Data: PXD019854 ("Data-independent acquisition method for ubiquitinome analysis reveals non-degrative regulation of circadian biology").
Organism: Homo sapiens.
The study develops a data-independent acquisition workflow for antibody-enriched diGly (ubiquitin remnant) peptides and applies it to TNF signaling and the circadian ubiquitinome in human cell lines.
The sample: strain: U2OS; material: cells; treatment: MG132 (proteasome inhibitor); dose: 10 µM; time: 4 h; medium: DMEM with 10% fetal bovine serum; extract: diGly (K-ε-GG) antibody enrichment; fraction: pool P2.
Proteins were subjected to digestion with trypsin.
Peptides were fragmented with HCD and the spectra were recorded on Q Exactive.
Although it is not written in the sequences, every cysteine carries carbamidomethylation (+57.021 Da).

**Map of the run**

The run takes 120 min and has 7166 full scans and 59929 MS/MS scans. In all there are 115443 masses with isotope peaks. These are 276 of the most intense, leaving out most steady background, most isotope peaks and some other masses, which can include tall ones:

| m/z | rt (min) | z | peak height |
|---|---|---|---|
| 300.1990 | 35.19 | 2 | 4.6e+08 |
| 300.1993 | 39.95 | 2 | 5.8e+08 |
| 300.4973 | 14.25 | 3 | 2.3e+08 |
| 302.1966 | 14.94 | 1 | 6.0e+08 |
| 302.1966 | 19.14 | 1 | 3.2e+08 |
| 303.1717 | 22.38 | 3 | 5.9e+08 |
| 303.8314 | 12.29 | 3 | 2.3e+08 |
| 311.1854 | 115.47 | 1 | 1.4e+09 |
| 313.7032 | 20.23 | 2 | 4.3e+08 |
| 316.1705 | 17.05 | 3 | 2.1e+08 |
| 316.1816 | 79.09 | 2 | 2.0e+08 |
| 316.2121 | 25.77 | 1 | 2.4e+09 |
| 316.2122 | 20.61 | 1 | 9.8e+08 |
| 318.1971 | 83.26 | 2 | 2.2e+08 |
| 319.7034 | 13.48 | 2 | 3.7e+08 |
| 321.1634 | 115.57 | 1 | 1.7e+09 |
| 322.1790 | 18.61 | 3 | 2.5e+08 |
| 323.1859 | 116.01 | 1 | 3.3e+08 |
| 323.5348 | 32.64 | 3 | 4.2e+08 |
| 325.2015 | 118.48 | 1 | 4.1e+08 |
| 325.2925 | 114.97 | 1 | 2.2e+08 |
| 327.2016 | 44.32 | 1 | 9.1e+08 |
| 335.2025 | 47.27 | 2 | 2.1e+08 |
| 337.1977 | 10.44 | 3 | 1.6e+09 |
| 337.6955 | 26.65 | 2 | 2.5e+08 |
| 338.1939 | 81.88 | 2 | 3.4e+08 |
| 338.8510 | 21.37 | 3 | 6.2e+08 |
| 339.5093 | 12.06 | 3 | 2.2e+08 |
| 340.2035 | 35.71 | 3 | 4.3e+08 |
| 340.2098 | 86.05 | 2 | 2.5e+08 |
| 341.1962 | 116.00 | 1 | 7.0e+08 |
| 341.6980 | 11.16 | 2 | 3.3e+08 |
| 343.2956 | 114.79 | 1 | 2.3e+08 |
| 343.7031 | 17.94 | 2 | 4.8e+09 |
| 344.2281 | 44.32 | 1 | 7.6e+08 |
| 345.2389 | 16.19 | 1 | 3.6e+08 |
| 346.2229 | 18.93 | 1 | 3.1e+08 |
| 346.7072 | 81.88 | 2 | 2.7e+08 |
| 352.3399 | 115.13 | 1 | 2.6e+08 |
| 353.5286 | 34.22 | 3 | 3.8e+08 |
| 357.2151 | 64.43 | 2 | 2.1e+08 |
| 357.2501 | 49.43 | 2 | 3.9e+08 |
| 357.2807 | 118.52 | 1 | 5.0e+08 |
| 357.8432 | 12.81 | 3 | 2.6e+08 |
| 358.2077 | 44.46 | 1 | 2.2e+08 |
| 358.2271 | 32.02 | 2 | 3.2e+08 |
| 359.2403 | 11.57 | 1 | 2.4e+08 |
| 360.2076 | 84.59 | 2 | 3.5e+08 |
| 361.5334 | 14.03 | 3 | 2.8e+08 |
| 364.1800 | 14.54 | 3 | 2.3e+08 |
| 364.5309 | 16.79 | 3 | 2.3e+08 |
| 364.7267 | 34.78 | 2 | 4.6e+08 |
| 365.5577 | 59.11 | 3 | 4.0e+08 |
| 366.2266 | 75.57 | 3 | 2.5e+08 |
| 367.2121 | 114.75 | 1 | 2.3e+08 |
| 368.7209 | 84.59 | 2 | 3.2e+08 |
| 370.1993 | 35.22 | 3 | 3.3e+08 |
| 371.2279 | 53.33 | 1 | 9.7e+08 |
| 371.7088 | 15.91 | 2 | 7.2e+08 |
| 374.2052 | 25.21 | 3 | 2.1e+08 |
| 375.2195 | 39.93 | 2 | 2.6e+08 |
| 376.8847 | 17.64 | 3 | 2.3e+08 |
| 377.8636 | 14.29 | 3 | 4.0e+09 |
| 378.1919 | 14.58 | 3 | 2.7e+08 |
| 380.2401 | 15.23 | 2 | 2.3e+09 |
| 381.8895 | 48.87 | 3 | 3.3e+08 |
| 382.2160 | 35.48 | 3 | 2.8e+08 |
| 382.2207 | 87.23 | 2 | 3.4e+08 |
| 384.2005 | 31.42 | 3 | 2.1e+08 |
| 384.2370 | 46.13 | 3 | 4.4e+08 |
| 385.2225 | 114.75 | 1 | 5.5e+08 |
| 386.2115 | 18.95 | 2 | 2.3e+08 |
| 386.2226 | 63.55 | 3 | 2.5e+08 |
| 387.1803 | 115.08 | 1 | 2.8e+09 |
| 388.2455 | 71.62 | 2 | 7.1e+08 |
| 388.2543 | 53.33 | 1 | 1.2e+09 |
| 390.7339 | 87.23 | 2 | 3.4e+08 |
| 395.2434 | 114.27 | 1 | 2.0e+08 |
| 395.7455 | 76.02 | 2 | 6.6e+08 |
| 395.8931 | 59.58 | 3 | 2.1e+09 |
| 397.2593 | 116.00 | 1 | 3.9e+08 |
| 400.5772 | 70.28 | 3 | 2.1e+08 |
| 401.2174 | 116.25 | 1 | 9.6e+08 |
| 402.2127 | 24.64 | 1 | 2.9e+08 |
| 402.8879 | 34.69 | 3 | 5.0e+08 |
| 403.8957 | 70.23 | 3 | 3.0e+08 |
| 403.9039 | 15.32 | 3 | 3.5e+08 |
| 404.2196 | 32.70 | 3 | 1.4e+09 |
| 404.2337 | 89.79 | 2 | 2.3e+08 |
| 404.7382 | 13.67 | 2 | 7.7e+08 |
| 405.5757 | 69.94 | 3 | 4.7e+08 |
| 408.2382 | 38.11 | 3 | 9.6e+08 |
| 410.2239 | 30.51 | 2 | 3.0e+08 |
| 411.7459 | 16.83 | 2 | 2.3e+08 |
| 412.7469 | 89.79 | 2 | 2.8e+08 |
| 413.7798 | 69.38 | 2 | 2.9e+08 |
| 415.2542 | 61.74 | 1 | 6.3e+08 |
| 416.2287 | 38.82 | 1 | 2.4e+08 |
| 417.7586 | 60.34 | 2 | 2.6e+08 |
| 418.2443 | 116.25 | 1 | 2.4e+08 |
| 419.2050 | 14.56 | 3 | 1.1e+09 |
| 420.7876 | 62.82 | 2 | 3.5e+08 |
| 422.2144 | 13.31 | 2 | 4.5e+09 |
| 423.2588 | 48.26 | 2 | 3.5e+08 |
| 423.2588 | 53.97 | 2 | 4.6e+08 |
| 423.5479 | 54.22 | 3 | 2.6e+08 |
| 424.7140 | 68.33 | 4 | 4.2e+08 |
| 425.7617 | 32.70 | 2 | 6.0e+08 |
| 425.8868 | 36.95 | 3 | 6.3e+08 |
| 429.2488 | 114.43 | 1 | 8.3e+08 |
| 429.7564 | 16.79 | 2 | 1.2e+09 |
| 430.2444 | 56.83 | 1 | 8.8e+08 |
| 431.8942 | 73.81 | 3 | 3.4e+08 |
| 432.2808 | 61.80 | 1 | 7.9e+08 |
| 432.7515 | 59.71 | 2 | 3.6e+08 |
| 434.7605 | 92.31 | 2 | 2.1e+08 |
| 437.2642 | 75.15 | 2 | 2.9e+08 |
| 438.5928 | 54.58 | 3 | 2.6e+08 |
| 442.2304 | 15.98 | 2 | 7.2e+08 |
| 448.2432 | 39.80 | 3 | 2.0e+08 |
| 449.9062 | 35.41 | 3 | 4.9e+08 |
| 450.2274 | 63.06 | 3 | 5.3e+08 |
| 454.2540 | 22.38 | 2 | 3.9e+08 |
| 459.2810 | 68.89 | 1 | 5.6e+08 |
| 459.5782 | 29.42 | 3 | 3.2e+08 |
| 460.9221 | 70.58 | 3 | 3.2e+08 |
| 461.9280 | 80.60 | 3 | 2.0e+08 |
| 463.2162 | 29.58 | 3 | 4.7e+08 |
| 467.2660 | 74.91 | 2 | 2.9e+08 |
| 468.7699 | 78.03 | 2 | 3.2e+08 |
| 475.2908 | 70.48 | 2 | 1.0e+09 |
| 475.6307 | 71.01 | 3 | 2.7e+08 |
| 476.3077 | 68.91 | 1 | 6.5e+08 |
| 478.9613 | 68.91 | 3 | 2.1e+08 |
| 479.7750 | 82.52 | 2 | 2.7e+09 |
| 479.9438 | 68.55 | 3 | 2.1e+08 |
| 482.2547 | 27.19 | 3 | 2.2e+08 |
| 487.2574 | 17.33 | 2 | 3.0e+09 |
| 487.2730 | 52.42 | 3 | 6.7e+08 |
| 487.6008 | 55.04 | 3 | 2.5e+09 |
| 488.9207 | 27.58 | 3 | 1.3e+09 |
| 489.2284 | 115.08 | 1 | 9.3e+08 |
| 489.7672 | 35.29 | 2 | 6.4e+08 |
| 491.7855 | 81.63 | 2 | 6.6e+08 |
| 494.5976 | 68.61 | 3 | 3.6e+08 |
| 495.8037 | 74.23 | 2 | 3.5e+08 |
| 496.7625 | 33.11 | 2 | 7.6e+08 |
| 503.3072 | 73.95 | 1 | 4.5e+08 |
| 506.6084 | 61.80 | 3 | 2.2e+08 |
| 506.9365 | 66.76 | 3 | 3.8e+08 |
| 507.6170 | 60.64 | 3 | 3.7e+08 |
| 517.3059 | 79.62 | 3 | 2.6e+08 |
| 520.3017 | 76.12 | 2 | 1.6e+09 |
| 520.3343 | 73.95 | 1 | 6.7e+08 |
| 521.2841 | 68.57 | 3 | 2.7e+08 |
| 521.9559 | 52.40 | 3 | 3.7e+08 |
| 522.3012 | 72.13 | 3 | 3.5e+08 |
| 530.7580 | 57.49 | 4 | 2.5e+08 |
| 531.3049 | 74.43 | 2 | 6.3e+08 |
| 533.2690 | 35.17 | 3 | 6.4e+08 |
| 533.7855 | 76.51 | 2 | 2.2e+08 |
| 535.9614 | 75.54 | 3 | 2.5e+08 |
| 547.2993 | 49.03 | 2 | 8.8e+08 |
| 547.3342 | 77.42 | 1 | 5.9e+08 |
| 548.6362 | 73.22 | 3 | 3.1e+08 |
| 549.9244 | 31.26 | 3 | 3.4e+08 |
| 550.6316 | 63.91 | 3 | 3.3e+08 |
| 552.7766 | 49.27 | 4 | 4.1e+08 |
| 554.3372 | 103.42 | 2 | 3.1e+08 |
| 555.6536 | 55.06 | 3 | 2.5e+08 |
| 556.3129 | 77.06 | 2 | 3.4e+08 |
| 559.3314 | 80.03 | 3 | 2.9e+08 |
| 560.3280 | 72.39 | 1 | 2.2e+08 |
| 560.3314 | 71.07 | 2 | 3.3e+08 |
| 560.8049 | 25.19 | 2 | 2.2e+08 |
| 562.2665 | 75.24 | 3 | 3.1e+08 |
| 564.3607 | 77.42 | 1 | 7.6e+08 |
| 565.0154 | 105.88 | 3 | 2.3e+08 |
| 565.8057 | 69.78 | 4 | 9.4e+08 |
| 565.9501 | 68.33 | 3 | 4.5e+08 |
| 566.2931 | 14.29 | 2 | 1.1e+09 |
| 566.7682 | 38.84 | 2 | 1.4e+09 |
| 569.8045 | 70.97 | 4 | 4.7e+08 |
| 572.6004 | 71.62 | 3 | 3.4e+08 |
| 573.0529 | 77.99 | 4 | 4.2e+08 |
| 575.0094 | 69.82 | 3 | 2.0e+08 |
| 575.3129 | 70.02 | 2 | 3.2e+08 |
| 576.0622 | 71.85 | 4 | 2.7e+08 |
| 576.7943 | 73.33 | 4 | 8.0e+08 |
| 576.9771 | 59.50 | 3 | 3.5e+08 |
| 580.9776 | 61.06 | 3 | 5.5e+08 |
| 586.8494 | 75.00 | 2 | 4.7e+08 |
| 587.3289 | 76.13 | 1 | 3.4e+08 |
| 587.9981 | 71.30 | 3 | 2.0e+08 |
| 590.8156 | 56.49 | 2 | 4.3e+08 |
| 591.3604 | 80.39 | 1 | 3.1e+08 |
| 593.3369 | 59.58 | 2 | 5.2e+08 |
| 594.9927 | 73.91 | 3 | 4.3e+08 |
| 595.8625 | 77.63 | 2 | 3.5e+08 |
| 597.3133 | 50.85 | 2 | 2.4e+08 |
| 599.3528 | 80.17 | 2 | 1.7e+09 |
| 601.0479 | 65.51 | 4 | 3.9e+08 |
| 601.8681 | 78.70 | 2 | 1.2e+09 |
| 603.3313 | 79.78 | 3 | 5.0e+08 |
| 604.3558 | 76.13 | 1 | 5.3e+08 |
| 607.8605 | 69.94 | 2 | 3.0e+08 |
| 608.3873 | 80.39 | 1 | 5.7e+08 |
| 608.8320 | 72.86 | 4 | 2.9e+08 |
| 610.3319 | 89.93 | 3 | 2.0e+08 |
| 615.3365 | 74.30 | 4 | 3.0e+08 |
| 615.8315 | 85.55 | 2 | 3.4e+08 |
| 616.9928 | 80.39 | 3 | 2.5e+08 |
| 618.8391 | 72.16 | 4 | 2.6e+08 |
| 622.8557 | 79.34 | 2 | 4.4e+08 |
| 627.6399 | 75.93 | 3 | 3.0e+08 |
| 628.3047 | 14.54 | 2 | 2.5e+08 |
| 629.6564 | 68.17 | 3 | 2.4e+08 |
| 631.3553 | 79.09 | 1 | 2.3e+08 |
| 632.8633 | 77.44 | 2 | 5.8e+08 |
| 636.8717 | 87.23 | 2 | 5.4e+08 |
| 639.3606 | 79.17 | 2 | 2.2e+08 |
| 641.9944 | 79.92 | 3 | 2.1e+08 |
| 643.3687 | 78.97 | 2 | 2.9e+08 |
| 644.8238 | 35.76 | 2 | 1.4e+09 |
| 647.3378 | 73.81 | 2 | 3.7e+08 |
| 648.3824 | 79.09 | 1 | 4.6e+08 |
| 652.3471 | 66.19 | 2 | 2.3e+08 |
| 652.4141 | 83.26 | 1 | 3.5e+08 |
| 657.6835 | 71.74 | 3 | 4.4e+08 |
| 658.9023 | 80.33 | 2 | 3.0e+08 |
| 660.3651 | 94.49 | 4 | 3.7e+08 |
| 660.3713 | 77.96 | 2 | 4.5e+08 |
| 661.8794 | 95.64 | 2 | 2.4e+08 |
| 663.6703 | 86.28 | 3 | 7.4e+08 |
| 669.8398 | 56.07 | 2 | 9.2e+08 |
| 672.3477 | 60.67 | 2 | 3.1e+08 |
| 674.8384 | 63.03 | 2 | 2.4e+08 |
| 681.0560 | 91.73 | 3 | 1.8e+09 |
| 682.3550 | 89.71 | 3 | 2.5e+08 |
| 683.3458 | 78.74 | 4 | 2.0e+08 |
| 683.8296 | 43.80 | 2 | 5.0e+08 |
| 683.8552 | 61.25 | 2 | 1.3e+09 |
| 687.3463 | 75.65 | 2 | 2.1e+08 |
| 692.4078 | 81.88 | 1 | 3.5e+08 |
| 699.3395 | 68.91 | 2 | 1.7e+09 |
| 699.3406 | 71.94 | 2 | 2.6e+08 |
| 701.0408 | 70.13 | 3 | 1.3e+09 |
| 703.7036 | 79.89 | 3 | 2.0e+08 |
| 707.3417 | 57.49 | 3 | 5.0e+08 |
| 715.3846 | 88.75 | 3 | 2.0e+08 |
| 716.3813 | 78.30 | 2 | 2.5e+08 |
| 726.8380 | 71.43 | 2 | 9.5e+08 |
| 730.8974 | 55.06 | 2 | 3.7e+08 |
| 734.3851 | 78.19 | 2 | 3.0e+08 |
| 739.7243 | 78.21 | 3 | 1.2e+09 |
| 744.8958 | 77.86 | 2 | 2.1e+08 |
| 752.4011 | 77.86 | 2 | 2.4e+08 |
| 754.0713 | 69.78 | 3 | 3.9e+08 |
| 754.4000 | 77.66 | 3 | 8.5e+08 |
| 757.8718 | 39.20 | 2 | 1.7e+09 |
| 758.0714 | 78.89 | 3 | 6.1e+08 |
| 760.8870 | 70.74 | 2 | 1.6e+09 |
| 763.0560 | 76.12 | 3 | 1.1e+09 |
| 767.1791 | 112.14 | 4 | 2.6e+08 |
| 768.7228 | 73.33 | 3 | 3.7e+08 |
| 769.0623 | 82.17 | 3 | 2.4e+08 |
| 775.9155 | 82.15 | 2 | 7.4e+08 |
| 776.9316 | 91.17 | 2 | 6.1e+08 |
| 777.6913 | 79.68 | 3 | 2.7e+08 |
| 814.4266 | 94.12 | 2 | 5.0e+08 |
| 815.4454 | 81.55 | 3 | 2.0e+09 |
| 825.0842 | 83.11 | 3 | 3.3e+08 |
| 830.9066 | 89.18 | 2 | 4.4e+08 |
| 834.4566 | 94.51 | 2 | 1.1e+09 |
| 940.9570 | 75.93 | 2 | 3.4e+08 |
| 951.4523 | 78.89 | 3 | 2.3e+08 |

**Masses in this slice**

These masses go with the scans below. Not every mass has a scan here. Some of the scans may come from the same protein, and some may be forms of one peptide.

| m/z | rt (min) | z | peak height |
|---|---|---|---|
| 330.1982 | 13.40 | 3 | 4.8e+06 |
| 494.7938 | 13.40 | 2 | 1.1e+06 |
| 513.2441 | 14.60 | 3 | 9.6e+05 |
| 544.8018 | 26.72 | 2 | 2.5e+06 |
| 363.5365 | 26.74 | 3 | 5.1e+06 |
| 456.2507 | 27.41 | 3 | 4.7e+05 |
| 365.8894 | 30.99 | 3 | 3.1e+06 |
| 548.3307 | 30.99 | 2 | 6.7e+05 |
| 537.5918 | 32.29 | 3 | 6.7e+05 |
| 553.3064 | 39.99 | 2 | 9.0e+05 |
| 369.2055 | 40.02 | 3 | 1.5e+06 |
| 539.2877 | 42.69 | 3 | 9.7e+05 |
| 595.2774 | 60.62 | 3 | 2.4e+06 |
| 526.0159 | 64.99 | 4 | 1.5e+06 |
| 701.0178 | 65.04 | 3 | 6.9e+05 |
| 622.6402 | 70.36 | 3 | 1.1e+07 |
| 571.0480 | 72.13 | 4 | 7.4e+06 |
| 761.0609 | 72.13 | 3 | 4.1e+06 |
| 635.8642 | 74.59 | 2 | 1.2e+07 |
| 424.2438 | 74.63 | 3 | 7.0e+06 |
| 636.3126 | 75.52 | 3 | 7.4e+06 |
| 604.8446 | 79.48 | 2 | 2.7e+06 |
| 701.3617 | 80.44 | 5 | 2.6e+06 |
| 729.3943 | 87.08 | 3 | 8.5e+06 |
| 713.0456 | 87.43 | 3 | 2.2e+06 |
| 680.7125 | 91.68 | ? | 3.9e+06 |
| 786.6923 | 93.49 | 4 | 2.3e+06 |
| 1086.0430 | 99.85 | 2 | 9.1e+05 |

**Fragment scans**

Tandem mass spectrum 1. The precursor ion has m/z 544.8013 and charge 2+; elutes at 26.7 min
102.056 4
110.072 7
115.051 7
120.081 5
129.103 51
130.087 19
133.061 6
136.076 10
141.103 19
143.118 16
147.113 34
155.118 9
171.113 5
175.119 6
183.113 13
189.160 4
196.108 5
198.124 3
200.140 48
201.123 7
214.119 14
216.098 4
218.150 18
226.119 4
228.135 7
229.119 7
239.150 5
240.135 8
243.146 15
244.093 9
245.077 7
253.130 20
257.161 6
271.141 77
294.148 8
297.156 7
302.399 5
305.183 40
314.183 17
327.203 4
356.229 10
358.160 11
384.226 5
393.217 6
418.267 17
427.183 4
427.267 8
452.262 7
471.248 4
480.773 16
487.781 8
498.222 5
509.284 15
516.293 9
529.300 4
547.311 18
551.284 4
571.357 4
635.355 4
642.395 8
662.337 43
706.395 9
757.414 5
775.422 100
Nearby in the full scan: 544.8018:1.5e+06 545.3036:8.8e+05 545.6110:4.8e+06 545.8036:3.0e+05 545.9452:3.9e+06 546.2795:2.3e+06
ID: AK[+114.0429]LDELSAK, secure
Marked peaks:
y_1	147.113
y_2	218.150
y_3	305.183
y_4	418.267
y_5	547.311
y_6	662.337
y_7	775.422
y_8++	509.284
b_2	314.183
b_3	427.267
y_1-H2O	129.103
y_1-NH3	130.087
y_2-H2O	200.140
y_2-NH3	201.123
y_5-H2O	529.300
y_7-H2O	757.414
b_2-NH3	297.156
int LDE	358.160
int LDEL	471.248
imm(E)	102.056

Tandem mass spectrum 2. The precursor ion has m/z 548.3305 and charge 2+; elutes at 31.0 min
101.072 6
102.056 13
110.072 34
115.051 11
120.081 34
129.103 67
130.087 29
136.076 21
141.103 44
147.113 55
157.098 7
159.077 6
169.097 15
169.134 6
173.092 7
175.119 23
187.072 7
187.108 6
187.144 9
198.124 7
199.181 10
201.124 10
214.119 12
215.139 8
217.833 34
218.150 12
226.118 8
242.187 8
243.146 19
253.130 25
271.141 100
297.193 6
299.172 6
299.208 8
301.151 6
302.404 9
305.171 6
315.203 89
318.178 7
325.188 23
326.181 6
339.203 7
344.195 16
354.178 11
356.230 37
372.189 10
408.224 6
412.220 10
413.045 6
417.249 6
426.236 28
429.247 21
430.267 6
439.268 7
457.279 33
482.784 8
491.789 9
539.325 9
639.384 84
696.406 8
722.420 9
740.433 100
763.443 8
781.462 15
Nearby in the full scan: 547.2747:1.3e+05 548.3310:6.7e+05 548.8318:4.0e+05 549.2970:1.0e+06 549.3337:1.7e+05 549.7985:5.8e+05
ID: LK[+114.0429]TPLNPAK, secure
Marked peaks:
y_1	147.113
y_2	218.150
y_3	315.203
y_4	429.247
y_6	639.384
y_7	740.433
y_8++	491.789
b_2	356.230
b_3	457.279
b_6	781.462
y_1-H2O	129.103
y_1-NH3	130.087
y_2-NH3	201.124
y_3-H2O	297.193
y_4-NH3	412.220
y_7-H2O	722.420
y_8-H2O++	482.784
b_2-NH3	339.203
b_3-H2O	439.268
b_6-H2O	763.443
parent-H2O++	539.325
int PA-CO	141.103
int PA	169.097
int PLN	325.188
int K[+114.0429]T-H2O	326.181
int K[+114.0429]T	344.195
int TPLN	426.236

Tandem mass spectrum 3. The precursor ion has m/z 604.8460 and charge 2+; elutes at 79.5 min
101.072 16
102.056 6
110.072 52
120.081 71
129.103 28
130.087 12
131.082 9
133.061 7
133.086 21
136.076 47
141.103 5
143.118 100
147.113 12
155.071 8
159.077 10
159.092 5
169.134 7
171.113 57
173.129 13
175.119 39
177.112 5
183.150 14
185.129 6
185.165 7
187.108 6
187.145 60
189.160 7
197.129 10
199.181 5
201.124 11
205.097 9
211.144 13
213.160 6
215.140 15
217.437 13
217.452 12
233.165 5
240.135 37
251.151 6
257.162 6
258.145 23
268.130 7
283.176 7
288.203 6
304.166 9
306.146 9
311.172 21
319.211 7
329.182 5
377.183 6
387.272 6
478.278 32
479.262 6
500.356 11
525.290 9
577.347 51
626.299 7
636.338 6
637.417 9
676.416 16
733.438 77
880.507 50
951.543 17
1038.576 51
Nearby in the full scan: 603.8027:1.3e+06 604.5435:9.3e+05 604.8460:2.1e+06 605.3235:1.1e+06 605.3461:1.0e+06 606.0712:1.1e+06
ID: AVSAFGVVGFVR, secure
Marked peaks:
y_1	175.119
y_4	478.278
y_5	577.347
y_6	676.416
y_7	733.438
y_8	880.507
y_9	951.543
y_10	1038.576
b_2	171.113
b_3	258.145
b_4	329.182
y_2-NH3	257.162
b_3-H2O	240.135
b_4-H2O	311.172
a_2	143.118
int SA-CO	131.082
int SA	159.077
int VS	187.108
int FG	205.097
int FGV	304.166
int SAF	306.146
imm(F)	120.081

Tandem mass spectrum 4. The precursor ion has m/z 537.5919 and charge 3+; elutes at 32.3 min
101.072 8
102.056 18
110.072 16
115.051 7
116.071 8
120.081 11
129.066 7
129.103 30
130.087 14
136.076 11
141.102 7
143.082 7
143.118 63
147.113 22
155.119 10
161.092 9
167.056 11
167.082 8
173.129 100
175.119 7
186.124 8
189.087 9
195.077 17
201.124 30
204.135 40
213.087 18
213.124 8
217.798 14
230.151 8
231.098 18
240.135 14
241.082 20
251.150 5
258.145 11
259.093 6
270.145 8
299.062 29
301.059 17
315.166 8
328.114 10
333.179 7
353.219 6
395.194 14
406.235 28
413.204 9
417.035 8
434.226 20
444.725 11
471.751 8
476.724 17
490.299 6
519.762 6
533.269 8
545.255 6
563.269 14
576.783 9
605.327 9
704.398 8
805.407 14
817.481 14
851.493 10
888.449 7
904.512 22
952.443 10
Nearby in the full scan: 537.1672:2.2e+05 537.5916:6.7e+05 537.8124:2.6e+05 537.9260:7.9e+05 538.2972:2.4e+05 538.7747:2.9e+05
ID: EESISLM[+15.9949]K[+114.0429]ETEGK, secure
Marked peaks:
y_1	147.113
y_2	204.135
y_3	333.179
y_4	434.226
y_5	563.269
y_6	805.407
y_7	952.443
y_7++	476.724
y_8++	533.269
y_9++	576.783
b_2	259.093
y_1-H2O	129.103
y_1-NH3	130.087
y_2-H2O	186.124
y_3-H2O	315.166
y_5-H2O	545.255
y_7-CH4SO	888.449
y_7-CH4SO++	444.725
b_2-H2O	241.082
b_3-H2O	328.114
a_1	102.056
a_2	231.098

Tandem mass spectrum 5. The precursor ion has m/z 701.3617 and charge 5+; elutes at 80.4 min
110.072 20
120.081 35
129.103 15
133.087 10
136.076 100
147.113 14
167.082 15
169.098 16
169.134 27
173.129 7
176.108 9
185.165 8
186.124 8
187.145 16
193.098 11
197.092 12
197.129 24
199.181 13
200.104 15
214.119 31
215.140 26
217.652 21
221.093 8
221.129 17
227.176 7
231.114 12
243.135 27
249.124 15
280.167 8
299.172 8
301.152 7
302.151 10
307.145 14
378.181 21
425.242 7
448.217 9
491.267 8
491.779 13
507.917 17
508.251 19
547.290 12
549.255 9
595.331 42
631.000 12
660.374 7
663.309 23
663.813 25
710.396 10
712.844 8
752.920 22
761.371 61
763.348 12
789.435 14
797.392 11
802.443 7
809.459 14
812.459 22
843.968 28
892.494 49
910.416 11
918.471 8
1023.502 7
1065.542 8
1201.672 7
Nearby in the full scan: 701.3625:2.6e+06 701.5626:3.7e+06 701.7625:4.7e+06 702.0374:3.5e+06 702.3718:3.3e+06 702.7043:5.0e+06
ID: no confident match

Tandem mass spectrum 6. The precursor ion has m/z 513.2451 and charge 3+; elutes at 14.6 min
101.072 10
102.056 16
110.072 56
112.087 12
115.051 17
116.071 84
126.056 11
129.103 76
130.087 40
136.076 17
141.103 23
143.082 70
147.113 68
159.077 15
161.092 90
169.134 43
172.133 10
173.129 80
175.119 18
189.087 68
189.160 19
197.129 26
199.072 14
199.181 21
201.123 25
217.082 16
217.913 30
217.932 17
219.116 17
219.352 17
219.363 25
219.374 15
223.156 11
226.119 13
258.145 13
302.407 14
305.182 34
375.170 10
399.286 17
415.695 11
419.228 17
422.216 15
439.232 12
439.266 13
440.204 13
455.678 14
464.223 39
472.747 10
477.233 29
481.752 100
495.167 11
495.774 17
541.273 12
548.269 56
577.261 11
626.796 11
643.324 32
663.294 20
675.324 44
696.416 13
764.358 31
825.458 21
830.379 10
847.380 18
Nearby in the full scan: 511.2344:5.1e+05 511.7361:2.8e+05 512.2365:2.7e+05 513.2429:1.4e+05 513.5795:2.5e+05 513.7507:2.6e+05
ID: STPVK[+114.0429]M[+15.9949]TDAGDSAK, secure
Marked peaks:
y_1	147.113
y_3	305.182
y_5	477.233
y_6	548.269
y_7	663.294
y_10++	577.261
y_11++	626.796
y_12++	675.324
b_2	189.087
y_1-H2O	129.103
y_1-NH3	130.087
y_2-NH3	201.123
y_9-CH4SO	847.380
y_12-CH4SO++	643.324
a_2	161.092
a_3	258.145
int PVK[+114.0429]	439.266

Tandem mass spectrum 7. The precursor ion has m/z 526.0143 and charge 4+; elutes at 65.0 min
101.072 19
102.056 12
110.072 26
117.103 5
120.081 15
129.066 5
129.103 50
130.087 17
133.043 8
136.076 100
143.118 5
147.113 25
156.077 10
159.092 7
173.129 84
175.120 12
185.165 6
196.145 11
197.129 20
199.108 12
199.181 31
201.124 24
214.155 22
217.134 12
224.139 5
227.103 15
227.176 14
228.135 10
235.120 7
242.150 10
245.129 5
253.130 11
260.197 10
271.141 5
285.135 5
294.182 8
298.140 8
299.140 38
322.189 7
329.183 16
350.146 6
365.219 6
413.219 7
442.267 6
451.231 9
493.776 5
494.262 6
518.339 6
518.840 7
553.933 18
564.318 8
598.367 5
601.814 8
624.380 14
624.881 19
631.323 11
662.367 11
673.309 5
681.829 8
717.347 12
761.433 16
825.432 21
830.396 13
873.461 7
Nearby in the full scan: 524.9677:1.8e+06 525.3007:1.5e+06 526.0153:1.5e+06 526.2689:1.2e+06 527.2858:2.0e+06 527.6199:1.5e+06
ID: SLQLPEACSEIK[+114.0429]HEAFK, secure
Marked peaks:
y_1	147.113
y_2	294.182
y_3	365.219
y_4	494.262
y_5	631.323
y_6	873.461
y_7++	493.776
y_9++	601.814
y_10++	681.829
y_11++	717.347
y_13++	830.396
y_13+++	553.933
b_2	201.124
b_3	329.183
b_4	442.267
y_1-H2O	129.103
y_1-NH3	130.087
a_2	173.129
int PEA	298.140
imm(Q)	101.072
imm(E)	102.056
imm(H)	110.072
imm(F)	120.081
imm(C(cam))	133.043

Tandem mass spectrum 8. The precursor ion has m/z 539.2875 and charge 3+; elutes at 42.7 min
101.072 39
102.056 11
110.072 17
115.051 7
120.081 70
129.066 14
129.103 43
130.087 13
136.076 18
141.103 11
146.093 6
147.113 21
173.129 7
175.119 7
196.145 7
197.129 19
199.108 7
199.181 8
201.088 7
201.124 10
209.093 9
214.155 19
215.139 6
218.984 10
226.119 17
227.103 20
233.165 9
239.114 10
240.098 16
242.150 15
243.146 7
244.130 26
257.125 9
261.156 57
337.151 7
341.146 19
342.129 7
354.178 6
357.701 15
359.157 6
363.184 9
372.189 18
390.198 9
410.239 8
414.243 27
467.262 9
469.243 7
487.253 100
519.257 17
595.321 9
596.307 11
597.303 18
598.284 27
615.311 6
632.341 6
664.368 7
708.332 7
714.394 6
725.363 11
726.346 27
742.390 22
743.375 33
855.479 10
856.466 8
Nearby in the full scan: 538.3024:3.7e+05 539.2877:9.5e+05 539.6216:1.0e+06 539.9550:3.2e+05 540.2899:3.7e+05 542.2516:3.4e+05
ID: QLK[+114.0429]EFIQQPENK, secure
Marked peaks:
y_1	147.113
y_2	261.156
y_3	390.198
y_4	487.253
y_4++	244.130
y_5	615.311
y_6	743.375
y_6++	372.189
b_2	242.150
y_1-H2O	129.103
y_1-NH3	130.087
y_2-H2O	243.146
y_4-H2O	469.243
y_5-H2O	597.303
y_5-NH3	598.284
y_6-H2O	725.363
y_6-NH3	726.346
y_6-H2O++	363.184
b_3-NH3	467.262
b_4-H2O	595.321
b_4-NH3	596.307
b_5-H2O	742.390
b_6-H2O	855.479
a_1	101.072
a_2	214.155
int PE-CO	199.108
int PE-H2O	209.093
int QP	226.119
int PE	227.103
int QQ	257.125
int PEN	341.146
int QQP	354.178
int K[+114.0429]EF	519.257
int LK[+114.0429]EF	632.341
imm(E)	102.056
imm(F)	120.081

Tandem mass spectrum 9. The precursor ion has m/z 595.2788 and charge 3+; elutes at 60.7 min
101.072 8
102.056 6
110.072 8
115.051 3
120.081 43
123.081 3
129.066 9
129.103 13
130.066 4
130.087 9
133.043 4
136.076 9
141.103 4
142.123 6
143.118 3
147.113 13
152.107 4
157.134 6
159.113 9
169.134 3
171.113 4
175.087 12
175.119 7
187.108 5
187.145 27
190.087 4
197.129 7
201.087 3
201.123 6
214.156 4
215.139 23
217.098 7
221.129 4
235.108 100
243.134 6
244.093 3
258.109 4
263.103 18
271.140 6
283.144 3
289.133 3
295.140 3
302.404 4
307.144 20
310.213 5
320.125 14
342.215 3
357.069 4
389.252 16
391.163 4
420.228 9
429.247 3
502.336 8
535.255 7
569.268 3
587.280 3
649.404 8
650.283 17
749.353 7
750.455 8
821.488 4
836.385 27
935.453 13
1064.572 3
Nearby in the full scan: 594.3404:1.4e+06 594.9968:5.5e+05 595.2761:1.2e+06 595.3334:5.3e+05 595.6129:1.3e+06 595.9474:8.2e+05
ID: DFGAESK[+114.0429]VSVDDLCK, secure
Marked peaks:
y_1	147.113
y_2	307.144
y_3	420.228
y_4	535.255
y_5	650.283
y_6	749.353
y_7	836.385
y_8	935.453
b_2	263.103
b_3	320.125
b_4	391.163
y_1-H2O	129.103
y_1-NH3	130.087
y_2-H2O	289.133
a_2	235.108
int GA-CO	101.072
int GA	129.066
int VS-CO	159.113
int VS	187.108
int AE	201.087
int GAE	258.109
int K[+114.0429]V	342.215
int SK[+114.0429]V	429.247
imm(E)	102.056
imm(F)	120.081
imm(C(cam))	133.043

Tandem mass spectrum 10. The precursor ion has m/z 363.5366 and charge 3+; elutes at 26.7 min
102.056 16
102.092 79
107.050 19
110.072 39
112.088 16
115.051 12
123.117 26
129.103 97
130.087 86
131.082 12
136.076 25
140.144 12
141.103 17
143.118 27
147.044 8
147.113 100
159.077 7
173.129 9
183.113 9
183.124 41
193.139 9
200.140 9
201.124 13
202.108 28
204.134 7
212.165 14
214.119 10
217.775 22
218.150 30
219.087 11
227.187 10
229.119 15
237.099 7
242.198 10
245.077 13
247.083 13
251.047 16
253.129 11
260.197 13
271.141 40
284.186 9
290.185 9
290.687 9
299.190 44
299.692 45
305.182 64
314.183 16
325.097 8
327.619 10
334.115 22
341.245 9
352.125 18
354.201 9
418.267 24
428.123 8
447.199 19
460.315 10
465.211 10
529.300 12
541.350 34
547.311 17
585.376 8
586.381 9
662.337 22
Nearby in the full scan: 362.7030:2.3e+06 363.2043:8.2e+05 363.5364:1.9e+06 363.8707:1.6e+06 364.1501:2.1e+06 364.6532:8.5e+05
The same neutral mass as scan 1, in a different charge state and at about the same time. Recurring here: scan 1's b_2, y_1, y_2, y_3, y_4, y_5 and y_6.
ID: AK[+114.0429]LDELSAK, secure
Marked peaks:
y_1	147.113
y_2	218.150
y_3	305.182
y_4	418.267
y_5	547.311
y_6	662.337
b_2	314.183
y_1-H2O	129.103
y_1-NH3	130.087
y_2-H2O	200.140
y_2-NH3	201.124
y_5-H2O	529.300
imm(E)	102.056

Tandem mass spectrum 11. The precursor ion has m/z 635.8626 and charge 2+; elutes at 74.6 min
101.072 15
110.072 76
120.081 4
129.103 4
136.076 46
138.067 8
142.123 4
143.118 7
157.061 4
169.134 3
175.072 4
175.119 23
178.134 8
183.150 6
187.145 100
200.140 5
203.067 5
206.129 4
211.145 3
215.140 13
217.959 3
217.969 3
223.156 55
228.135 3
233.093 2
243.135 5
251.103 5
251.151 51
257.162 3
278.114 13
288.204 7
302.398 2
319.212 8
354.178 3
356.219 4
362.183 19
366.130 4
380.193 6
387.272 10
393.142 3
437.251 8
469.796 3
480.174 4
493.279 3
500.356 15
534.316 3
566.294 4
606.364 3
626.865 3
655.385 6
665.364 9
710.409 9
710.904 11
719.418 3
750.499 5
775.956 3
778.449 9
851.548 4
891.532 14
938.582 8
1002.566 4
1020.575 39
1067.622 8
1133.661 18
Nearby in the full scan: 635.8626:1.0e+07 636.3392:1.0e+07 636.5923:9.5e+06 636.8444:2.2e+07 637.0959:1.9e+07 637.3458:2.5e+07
ID: HLELLVEYVR, secure
Marked peaks:
y_1	175.119
y_3	437.251
y_4	566.294
y_5	665.364
y_6	778.449
y_7	891.532
y_8	1020.575
y_9	1133.661
b_2	251.151
b_3	380.193
b_4	493.279
b_5	606.364
y_2-NH3	257.162
y_8-H2O	1002.566
b_3-H2O	362.183
a_2	223.156
int LE-CO	215.140
int LE	243.135
int LEL	356.219
imm(H)	110.072
imm(Y)	136.076

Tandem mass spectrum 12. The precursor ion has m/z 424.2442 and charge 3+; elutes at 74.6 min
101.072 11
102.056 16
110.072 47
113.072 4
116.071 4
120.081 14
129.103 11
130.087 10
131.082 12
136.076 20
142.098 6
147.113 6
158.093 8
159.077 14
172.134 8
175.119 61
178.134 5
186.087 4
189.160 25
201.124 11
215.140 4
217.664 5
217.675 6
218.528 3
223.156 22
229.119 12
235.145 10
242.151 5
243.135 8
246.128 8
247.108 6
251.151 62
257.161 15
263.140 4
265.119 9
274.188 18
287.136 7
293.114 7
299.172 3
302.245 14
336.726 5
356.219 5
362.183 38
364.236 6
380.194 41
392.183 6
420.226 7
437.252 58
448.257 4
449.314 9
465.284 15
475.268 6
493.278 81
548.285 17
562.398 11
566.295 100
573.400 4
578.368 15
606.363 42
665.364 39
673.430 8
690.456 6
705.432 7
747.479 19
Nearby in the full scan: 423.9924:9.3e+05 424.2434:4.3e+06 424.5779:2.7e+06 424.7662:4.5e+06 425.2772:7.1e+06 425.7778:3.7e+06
The same neutral mass as scan 11, in a different charge state and at about the same time. The peaks in common include scan 11's b_2, b_3, b_4, b_5, y_1, y_3, y_4 and y_5.
ID: HLELLVEYVR, secure
Marked peaks:
y_1	175.119
y_2	274.188
y_3	437.252
y_4	566.295
y_5	665.364
b_2	251.151
b_3	380.194
b_4	493.278
b_5	606.363
b_6	705.432
y_1-NH3	158.093
y_2-NH3	257.161
y_3-NH3	420.226
y_4-H2O	548.285
b_3-H2O	362.183
b_4-H2O	475.268
a_2	223.156
a_4	465.284
a_5	578.368
int VE-CO	201.124
int LE-CO	215.140
int VE	229.119
int YV-CO	235.145
int LE	243.135
int YV	263.140
int EY-CO	265.119
int EY	293.114
int LEL	356.219
int VEY	392.183
imm(E)	102.056
imm(H)	110.072
imm(Y)	136.076

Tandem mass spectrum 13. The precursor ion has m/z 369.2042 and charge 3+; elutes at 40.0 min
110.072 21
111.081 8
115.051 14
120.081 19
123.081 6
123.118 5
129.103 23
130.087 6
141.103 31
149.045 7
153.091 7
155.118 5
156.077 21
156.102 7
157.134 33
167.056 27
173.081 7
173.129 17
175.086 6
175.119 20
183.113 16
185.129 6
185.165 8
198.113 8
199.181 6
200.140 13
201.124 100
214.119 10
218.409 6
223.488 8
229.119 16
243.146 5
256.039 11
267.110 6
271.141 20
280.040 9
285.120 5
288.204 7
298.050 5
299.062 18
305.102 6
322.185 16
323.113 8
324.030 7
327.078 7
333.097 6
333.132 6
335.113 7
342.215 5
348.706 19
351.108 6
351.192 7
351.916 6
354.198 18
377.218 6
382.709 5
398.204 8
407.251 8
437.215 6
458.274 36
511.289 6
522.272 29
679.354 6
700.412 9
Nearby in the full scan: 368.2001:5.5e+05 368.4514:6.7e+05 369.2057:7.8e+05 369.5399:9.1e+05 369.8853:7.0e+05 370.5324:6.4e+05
ID: DLIK[+114.0429]SM[+15.9949]LR, uncertain; DLLK[+114.0429]SM[+15.9949]LR, uncertain
I/L variants: identical fragment masses.
Marked peaks (first sequence):
y_1	175.119
y_2	288.204
y_4	522.272
y_5++	382.709
b_2	229.119
y_4-CH4SO	458.274
y_5-CH4SO	700.412
a_2	201.124

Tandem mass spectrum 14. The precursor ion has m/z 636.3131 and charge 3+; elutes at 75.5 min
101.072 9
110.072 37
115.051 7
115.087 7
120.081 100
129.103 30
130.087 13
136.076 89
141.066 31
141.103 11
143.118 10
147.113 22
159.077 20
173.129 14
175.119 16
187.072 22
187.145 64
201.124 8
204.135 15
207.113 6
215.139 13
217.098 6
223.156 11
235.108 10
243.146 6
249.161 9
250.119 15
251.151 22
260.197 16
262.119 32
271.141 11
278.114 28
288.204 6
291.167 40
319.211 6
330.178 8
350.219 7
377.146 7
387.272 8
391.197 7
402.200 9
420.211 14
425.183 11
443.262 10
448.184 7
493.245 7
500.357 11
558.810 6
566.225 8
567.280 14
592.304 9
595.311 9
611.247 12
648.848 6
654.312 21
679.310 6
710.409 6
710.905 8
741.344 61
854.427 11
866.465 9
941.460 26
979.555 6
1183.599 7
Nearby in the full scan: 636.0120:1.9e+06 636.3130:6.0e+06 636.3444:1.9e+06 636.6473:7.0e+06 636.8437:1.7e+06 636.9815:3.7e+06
ID: ADFNYIK[+114.0429]SLSSFESGK, secure
Marked peaks:
y_1	147.113
y_2	204.135
y_3	291.167
y_4	420.211
y_5	567.280
y_6	654.312
y_7	741.344
y_8	854.427
y_9	941.460
y_10	1183.599
y_10++	592.304
y_11++	648.848
b_2	187.072
b_4	448.184
b_5	611.247
y_1-H2O	129.103
y_1-NH3	130.087
y_4-H2O	402.200
a_2	159.077
int SL-CO	173.129
int SL	201.124
int SF-CO	207.113
int SF-H2O	217.098
int SF	235.108
int NY-CO	250.119
int FN	262.119
int NY	278.114
int K[+114.0429]S	330.178
int DFN	377.146
int NYI	391.197
int FNY	425.183
int IK[+114.0429]S	443.262
imm(F)	120.081
imm(Y)	136.076

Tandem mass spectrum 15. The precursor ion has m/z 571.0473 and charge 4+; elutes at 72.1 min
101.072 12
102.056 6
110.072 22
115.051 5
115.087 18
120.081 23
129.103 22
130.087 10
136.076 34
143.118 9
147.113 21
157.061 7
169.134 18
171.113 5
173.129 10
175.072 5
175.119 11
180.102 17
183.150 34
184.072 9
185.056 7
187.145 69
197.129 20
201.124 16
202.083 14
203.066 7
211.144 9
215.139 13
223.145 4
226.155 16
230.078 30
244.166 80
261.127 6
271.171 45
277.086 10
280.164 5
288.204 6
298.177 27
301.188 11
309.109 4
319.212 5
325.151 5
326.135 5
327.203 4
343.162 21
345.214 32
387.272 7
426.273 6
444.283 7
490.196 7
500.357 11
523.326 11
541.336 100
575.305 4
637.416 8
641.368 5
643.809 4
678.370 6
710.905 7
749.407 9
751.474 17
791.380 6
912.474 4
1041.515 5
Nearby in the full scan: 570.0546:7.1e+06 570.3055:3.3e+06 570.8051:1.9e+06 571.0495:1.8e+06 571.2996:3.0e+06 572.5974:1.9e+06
ID: NDLM[+15.9949]EYAK[+114.0429]QHGIPIPVTPK, secure
Marked peaks:
y_1	147.113
y_2	244.166
y_3	345.214
y_4	444.283
y_5	541.336
y_5++	271.171
y_7	751.474
b_2	230.078
b_3	343.162
b_4	490.196
y_1-H2O	129.103
y_1-NH3	130.087
y_2-H2O	226.155
y_3-H2O	327.203
y_4-H2O	426.273
y_5-H2O	523.326
b_3-H2O	325.151
b_3-NH3	326.135
a_2	202.083
int GI-CO	143.118
int PV-CO	169.134
int GI	171.113
int VT-CO	173.129
int IP-CO	183.150
int PV	197.129
int VT	201.124
int IP	211.144
int LM[+15.9949]	261.127
int M[+15.9949]E	277.086
int PVT-H2O	280.164
int PVT	298.177
imm(Q)	101.072
imm(E)	102.056
imm(H)	110.072
imm(Y)	136.076

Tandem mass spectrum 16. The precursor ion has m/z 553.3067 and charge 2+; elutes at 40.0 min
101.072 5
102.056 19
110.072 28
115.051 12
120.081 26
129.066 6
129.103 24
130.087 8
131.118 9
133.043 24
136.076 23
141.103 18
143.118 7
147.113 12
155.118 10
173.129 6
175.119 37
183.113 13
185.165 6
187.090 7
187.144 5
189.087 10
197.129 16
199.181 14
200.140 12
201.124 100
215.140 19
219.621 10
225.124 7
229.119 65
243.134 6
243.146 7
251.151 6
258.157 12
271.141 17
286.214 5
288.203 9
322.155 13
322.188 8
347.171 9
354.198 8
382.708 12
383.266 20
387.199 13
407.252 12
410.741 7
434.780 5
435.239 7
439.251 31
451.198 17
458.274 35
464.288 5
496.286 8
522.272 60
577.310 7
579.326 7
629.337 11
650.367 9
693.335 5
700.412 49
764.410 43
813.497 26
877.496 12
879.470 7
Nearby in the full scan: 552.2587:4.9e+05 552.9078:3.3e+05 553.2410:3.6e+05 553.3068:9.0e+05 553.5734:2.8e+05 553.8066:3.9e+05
ID: DLIK[+114.0429]SM[+15.9949]LR, uncertain; DLLK[+114.0429]SM[+15.9949]LR, uncertain
I/L variants: identical fragment masses.
Marked peaks (first sequence):
y_1	175.119
y_2	288.203
y_3	435.239
y_4	522.272
y_5	764.410
y_5++	382.708
y_6	877.496
y_6++	439.251
b_2	229.119
y_4-CH4SO	458.274
y_5-CH4SO	700.412
y_6-CH4SO	813.497
y_6-CH4SO++	407.252
a_2	201.124

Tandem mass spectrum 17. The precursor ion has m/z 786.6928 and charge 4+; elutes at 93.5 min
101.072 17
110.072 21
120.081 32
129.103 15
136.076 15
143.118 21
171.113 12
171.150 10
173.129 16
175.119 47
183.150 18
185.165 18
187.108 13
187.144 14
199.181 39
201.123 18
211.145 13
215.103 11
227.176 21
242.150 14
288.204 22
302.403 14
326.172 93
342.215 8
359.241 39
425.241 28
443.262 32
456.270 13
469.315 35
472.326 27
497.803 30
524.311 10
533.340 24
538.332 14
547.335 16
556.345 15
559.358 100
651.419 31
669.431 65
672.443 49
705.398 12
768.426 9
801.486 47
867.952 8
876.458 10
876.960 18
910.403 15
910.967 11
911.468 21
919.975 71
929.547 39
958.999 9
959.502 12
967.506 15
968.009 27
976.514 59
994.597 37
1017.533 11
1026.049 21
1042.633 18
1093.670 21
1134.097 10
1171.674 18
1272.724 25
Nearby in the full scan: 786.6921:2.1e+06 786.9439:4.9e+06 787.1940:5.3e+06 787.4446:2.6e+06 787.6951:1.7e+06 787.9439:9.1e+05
ID: LLK[+114.0429]SIPLDVVLSNNNHTEIQEISLALR, secure
Marked peaks:
y_1	175.119
y_2	288.204
y_3	359.241
y_4	472.326
y_5	559.358
y_6	672.443
y_7	801.486
y_8	929.547
y_9	1042.633
y_10	1171.674
y_11	1272.724
y_12++	705.398
y_15++	876.458
y_16++	919.975
y_17++	976.514
y_18++	1026.049
b_2	227.176
b_3	469.315
b_4	556.345
b_5	669.431
b_8	994.597
b_8++	497.803
b_9	1093.670
b_9++	547.335
y_3-NH3	342.215
y_8-H2O++	456.270
y_15-NH3++	867.952
y_16-H2O++	910.967
y_16-NH3++	911.468
y_17-H2O++	967.506
y_17-NH3++	968.009
y_18-NH3++	1017.533
b_4-H2O	538.332
b_5-H2O	651.419
a_2	199.181
int SI-CO	173.129
int IP-CO	183.150
int DV-CO	187.108
int SI	201.123
int IP	211.145
int DV	215.103
int IQ	242.150
int PLD	326.172
int PLDV	425.241
int LK[+114.0429]S	443.262
int PLDVV	524.311
imm(Q)	101.072
imm(H)	110.072
y_15++ M+1	876.960

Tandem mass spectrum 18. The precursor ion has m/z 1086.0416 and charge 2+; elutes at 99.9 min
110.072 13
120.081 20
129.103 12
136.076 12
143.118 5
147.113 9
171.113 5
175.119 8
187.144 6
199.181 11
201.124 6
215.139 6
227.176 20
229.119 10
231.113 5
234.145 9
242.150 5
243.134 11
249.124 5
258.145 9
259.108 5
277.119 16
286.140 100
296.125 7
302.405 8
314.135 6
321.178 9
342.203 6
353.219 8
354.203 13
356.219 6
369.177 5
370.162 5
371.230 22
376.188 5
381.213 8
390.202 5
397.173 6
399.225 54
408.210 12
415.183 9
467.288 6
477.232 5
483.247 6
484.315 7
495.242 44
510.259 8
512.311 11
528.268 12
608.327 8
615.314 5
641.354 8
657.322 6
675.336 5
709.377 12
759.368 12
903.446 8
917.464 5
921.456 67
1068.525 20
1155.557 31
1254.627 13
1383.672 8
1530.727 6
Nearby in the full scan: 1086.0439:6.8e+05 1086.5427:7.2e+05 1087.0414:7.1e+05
ID: GDLLIEFEVSFPDTISSSSK, secure
Marked peaks:
y_1	147.113
y_2	234.145
y_3	321.178
y_4	408.210
y_5	495.242
y_6	608.327
y_7	709.377
y_9	921.456
y_10	1068.525
y_11	1155.557
y_12	1254.627
y_13	1383.672
y_14	1530.727
b_3	286.140
b_4	399.225
b_5	512.311
b_6	641.354
b_8	917.464
y_1-H2O	129.103
y_4-H2O	390.202
y_5-H2O	477.232
y_9-H2O	903.446
b_4-H2O	381.213
a_3	258.145
a_4	371.230
a_5	484.315
int TI-CO	187.144
int LL-CO	199.181
int IS	201.124
int TI	215.139
int LL	227.176
int DL	229.119
int IE	243.134
int EF-CO	249.124
int EF-H2O	259.108
int EF	277.119
int PDT-H2O	296.125
int PDT	314.135
int DLL	342.203
int LIE	356.219
int FEV	376.188
imm(F)	120.081

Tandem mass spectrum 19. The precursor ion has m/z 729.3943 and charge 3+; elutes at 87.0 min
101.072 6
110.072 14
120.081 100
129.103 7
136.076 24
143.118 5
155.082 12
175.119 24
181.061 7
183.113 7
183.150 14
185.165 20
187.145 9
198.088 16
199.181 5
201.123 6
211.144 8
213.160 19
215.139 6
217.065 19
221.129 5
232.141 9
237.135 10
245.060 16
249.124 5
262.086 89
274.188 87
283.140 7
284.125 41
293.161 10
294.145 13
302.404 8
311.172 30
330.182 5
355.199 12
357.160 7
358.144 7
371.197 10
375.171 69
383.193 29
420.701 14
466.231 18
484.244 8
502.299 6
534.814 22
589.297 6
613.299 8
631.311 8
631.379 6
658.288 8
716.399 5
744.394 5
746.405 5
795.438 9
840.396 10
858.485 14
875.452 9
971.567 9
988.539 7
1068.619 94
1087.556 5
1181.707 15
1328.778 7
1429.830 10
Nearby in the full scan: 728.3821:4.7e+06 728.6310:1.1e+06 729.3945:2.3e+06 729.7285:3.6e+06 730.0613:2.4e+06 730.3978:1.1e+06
ID: M[+15.9949]NLPGEVTFLPLNK[+114.0429]LDVR, secure
Marked peaks:
y_1	175.119
y_2	274.188
y_4	502.299
y_6	858.485
y_7	971.567
y_8	1068.619
y_8++	534.814
y_9	1181.707
y_10	1328.778
y_11	1429.830
b_2	262.086
b_3	375.171
b_6	658.288
b_2-CH4SO	198.088
b_2-NH3	245.060
b_3-CH4SO	311.172
b_3-H2O	357.160
b_3-NH3	358.144
b_8-H2O	840.396
int PG	155.082
int VT-H2O	183.113
int LP-CO	183.150
int VT	201.123
int LP	211.144
int TF-CO	221.129
int TF	249.124
int PGE	284.125
int PGEV	383.193
int PGEVT	484.244
int PGEVTF	631.311
int PLNK[+114.0429]LD	795.438
imm(F)	120.081

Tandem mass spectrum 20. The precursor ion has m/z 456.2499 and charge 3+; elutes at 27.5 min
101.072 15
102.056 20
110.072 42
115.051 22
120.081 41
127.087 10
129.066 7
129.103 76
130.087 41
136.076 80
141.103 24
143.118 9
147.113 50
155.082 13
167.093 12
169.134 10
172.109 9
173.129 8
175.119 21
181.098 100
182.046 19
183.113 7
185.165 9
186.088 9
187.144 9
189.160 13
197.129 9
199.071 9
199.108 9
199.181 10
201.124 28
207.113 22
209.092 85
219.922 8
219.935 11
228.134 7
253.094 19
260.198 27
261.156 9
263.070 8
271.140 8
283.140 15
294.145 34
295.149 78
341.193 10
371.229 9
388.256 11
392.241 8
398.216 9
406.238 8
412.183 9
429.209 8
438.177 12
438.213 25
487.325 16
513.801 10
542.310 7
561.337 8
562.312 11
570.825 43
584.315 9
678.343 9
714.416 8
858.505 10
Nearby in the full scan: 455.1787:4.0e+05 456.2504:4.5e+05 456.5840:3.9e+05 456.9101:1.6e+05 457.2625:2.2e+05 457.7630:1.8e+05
ID: EPPGQEK[+114.0429]VQLK, secure
Marked peaks:
y_1	147.113
y_2	260.198
y_3	388.256
y_4	487.325
y_6	858.505
y_9++	570.825
y_1-H2O	129.103
y_1-NH3	130.087
y_3-NH3	371.229
y_9-NH3++	562.312
b_2-H2O	209.092
a_1	102.056
a_2	199.108
int PGQ	283.140
int PGQE	412.183
imm(Q)	101.072

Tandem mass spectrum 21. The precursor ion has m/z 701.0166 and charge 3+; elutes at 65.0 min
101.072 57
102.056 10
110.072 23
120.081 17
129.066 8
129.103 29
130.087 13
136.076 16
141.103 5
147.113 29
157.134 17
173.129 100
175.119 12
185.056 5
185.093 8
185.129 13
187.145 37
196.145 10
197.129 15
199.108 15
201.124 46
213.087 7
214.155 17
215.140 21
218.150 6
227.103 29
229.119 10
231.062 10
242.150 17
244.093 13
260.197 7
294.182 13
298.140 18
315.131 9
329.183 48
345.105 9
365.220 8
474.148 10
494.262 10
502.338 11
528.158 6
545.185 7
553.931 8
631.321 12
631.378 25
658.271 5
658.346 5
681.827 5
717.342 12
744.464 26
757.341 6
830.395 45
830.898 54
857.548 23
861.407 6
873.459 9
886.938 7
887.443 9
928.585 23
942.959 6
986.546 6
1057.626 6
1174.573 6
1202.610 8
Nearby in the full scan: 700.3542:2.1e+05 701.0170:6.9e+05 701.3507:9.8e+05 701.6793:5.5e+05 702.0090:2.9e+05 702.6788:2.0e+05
The same neutral mass as scan 7, in a different charge state and at about the same time. Recurring here: scan 7's y_2, y_3, y_4, y_5, y_6, y_10++, y_11++ and y_13++.
ID: SLQLPEACSEIK[+114.0429]HEAFK, secure
Marked peaks:
y_1	147.113
y_2	294.182
y_3	365.220
y_4	494.262
y_5	631.321
y_6	873.459
y_7	986.546
y_9	1202.610
y_10++	681.827
y_11++	717.342
y_13++	830.395
y_14++	886.938
b_2	201.124
b_3	329.183
y_1-H2O	129.103
y_1-NH3	130.087
a_2	173.129
int PEA	298.140
imm(Q)	101.072
imm(E)	102.056
imm(H)	110.072
imm(F)	120.081
y_13++ M+1	830.898
y_14++ M+1	887.443

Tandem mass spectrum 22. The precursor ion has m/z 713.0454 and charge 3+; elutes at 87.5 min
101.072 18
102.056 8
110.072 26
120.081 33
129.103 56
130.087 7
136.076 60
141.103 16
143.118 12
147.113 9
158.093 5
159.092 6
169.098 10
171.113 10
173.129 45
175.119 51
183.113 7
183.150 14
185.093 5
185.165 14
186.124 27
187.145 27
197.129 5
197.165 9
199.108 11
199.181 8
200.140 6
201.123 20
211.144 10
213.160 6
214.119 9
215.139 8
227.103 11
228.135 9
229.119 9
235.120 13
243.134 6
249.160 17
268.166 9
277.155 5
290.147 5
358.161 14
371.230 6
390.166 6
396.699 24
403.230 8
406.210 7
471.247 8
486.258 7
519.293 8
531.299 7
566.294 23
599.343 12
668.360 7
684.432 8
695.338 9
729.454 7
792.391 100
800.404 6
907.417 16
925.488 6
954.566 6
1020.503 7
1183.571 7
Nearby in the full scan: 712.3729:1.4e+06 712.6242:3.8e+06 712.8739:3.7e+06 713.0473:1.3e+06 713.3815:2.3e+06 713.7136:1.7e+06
ID: KIEDLIK[+114.0429]YLDPEYIDR, secure
Marked peaks:
y_1	175.119
y_2	290.147
y_3	403.230
y_4	566.294
y_5	695.338
y_6	792.391
y_6++	396.699
y_7	907.417
y_8	1020.503
y_9	1183.571
b_3	371.230
b_4	486.258
b_5	599.343
b_7	954.566
y_1-NH3	158.093
b_4-NH3++	235.120
int IED	358.161
int PEY	390.166
int IEDL	471.247
int IK[+114.0429]Y	519.293
imm(E)	102.056
imm(Y)	136.076

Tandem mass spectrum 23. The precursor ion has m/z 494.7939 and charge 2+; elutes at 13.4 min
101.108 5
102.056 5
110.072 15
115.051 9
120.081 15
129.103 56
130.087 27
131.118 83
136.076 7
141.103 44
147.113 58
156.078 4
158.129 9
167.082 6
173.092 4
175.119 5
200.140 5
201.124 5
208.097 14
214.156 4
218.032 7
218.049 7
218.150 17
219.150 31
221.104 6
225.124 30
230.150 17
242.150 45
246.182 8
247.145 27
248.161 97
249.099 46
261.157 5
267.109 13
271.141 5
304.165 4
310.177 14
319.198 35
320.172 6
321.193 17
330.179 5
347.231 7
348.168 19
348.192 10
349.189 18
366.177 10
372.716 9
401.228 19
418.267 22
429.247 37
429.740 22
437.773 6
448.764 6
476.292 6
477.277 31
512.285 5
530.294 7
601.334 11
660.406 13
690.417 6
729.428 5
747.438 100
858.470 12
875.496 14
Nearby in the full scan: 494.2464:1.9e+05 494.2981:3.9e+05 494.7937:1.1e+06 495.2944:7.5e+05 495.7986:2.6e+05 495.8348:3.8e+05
ID: LQSK[+114.0429]VTAK, secure
Marked peaks:
y_1	147.113
y_2	218.150
y_3	319.198
y_4	418.267
y_5	660.406
y_6	747.438
y_7	875.496
b_2	242.150
y_1-H2O	129.103
y_1-NH3	130.087
y_2-H2O	200.140
y_2-NH3	201.124
y_6-H2O	729.428
y_7-NH3	858.470
y_7-H2O++	429.247
y_7-NH3++	429.740
b_2-NH3	225.124
a_2	214.156
int SK[+114.0429]VT	530.294
imm(K)	101.108

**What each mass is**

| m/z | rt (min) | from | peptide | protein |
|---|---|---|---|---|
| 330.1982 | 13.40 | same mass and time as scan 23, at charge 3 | LQSK[+114.0429]VTAK | ASS1 |
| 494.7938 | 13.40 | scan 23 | LQSK[+114.0429]VTAK | ASS1 |
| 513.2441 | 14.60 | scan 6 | STPVK[+114.0429]M[+15.9949]TDAGDSAK | FIG4 |
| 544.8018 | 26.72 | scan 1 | AK[+114.0429]LDELSAK | SMC3 |
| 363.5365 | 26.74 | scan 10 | AK[+114.0429]LDELSAK | SMC3 |
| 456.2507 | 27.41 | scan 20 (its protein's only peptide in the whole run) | EPPGQEK[+114.0429]VQLK | SLC7A11 (rests on one peptide) |
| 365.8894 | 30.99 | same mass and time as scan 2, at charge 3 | LK[+114.0429]TPLNPAK | SMG1 |
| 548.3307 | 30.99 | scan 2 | LK[+114.0429]TPLNPAK | SMG1 |
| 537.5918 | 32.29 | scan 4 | EESISLM[+15.9949]K[+114.0429]ETEGK | SMC3 |
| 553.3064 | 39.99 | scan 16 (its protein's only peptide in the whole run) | DLIK[+114.0429]SM[+15.9949]LR (I or L uncertain) | NBPF1 (or a close relative) (rests on one peptide) |
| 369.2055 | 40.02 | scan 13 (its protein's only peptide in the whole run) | DLIK[+114.0429]SM[+15.9949]LR (I or L uncertain) | NBPF1 (or a close relative) (rests on one peptide) |
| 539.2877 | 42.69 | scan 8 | QLK[+114.0429]EFIQQPENK | SMG1 |
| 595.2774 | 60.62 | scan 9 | DFGAESK[+114.0429]VSVDDLCK | SMG1 |
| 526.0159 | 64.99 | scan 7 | SLQLPEACSEIK[+114.0429]HEAFK | SMG1 |
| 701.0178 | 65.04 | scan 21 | SLQLPEACSEIK[+114.0429]HEAFK | SMG1 |
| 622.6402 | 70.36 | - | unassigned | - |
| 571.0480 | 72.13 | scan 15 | NDLM[+15.9949]EYAK[+114.0429]QHGIPIPVTPK | ASS1 |
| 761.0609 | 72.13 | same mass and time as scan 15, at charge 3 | NDLM[+15.9949]EYAK[+114.0429]QHGIPIPVTPK | ASS1 |
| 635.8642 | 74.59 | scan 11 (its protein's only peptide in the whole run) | HLELLVEYVR | UQCC1 (rests on one peptide) |
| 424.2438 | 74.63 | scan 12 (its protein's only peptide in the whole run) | HLELLVEYVR | UQCC1 (rests on one peptide) |
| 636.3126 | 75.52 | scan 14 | ADFNYIK[+114.0429]SLSSFESGK | SMG1 |
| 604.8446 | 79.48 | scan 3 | AVSAFGVVGFVR | FIG4 |
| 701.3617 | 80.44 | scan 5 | unassigned | - |
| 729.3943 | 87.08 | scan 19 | M[+15.9949]NLPGEVTFLPLNK[+114.0429]LDVR | SMC3 |
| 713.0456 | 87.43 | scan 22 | KIEDLIK[+114.0429]YLDPEYIDR | DCTN3 |
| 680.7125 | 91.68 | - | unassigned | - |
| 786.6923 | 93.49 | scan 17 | LLK[+114.0429]SIPLDVVLSNNNHTEIQEISLALR | SMG1 |
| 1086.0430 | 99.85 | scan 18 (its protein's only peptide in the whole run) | GDLLIEFEVSFPDTISSSSK | DNAJB4 (rests on one peptide) |

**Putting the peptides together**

- Scans 1, 4, 10 and 19: 3 peptides of Structural maintenance of chromosomes protein 3 (SMC3, Q9UQE7). These scans cover residues 173-185, 237-245 and 579-596 of its 1217 residues.
- Scans 2, 7, 8, 9, 14, 17 and 21: 6 peptides of Serine/threonine-protein kinase SMG1 (SMG1, Q96Q15). These scans cover residues 171-182, 582-598, 820-846, 1226-1241, 2055-2063 and 3125-3139 of its 3661 residues.
- Scans 3 and 6: 2 peptides of Polyphosphoinositide phosphatase (FIG4, Q92562). These scans cover residues 89-100 and 776-789 of its 907 residues.
- Scans 15 and 23: 2 peptides of Argininosuccinate synthase (ASS1, P00966). These scans cover residues 158-176 and 405-412 of its 412 residues.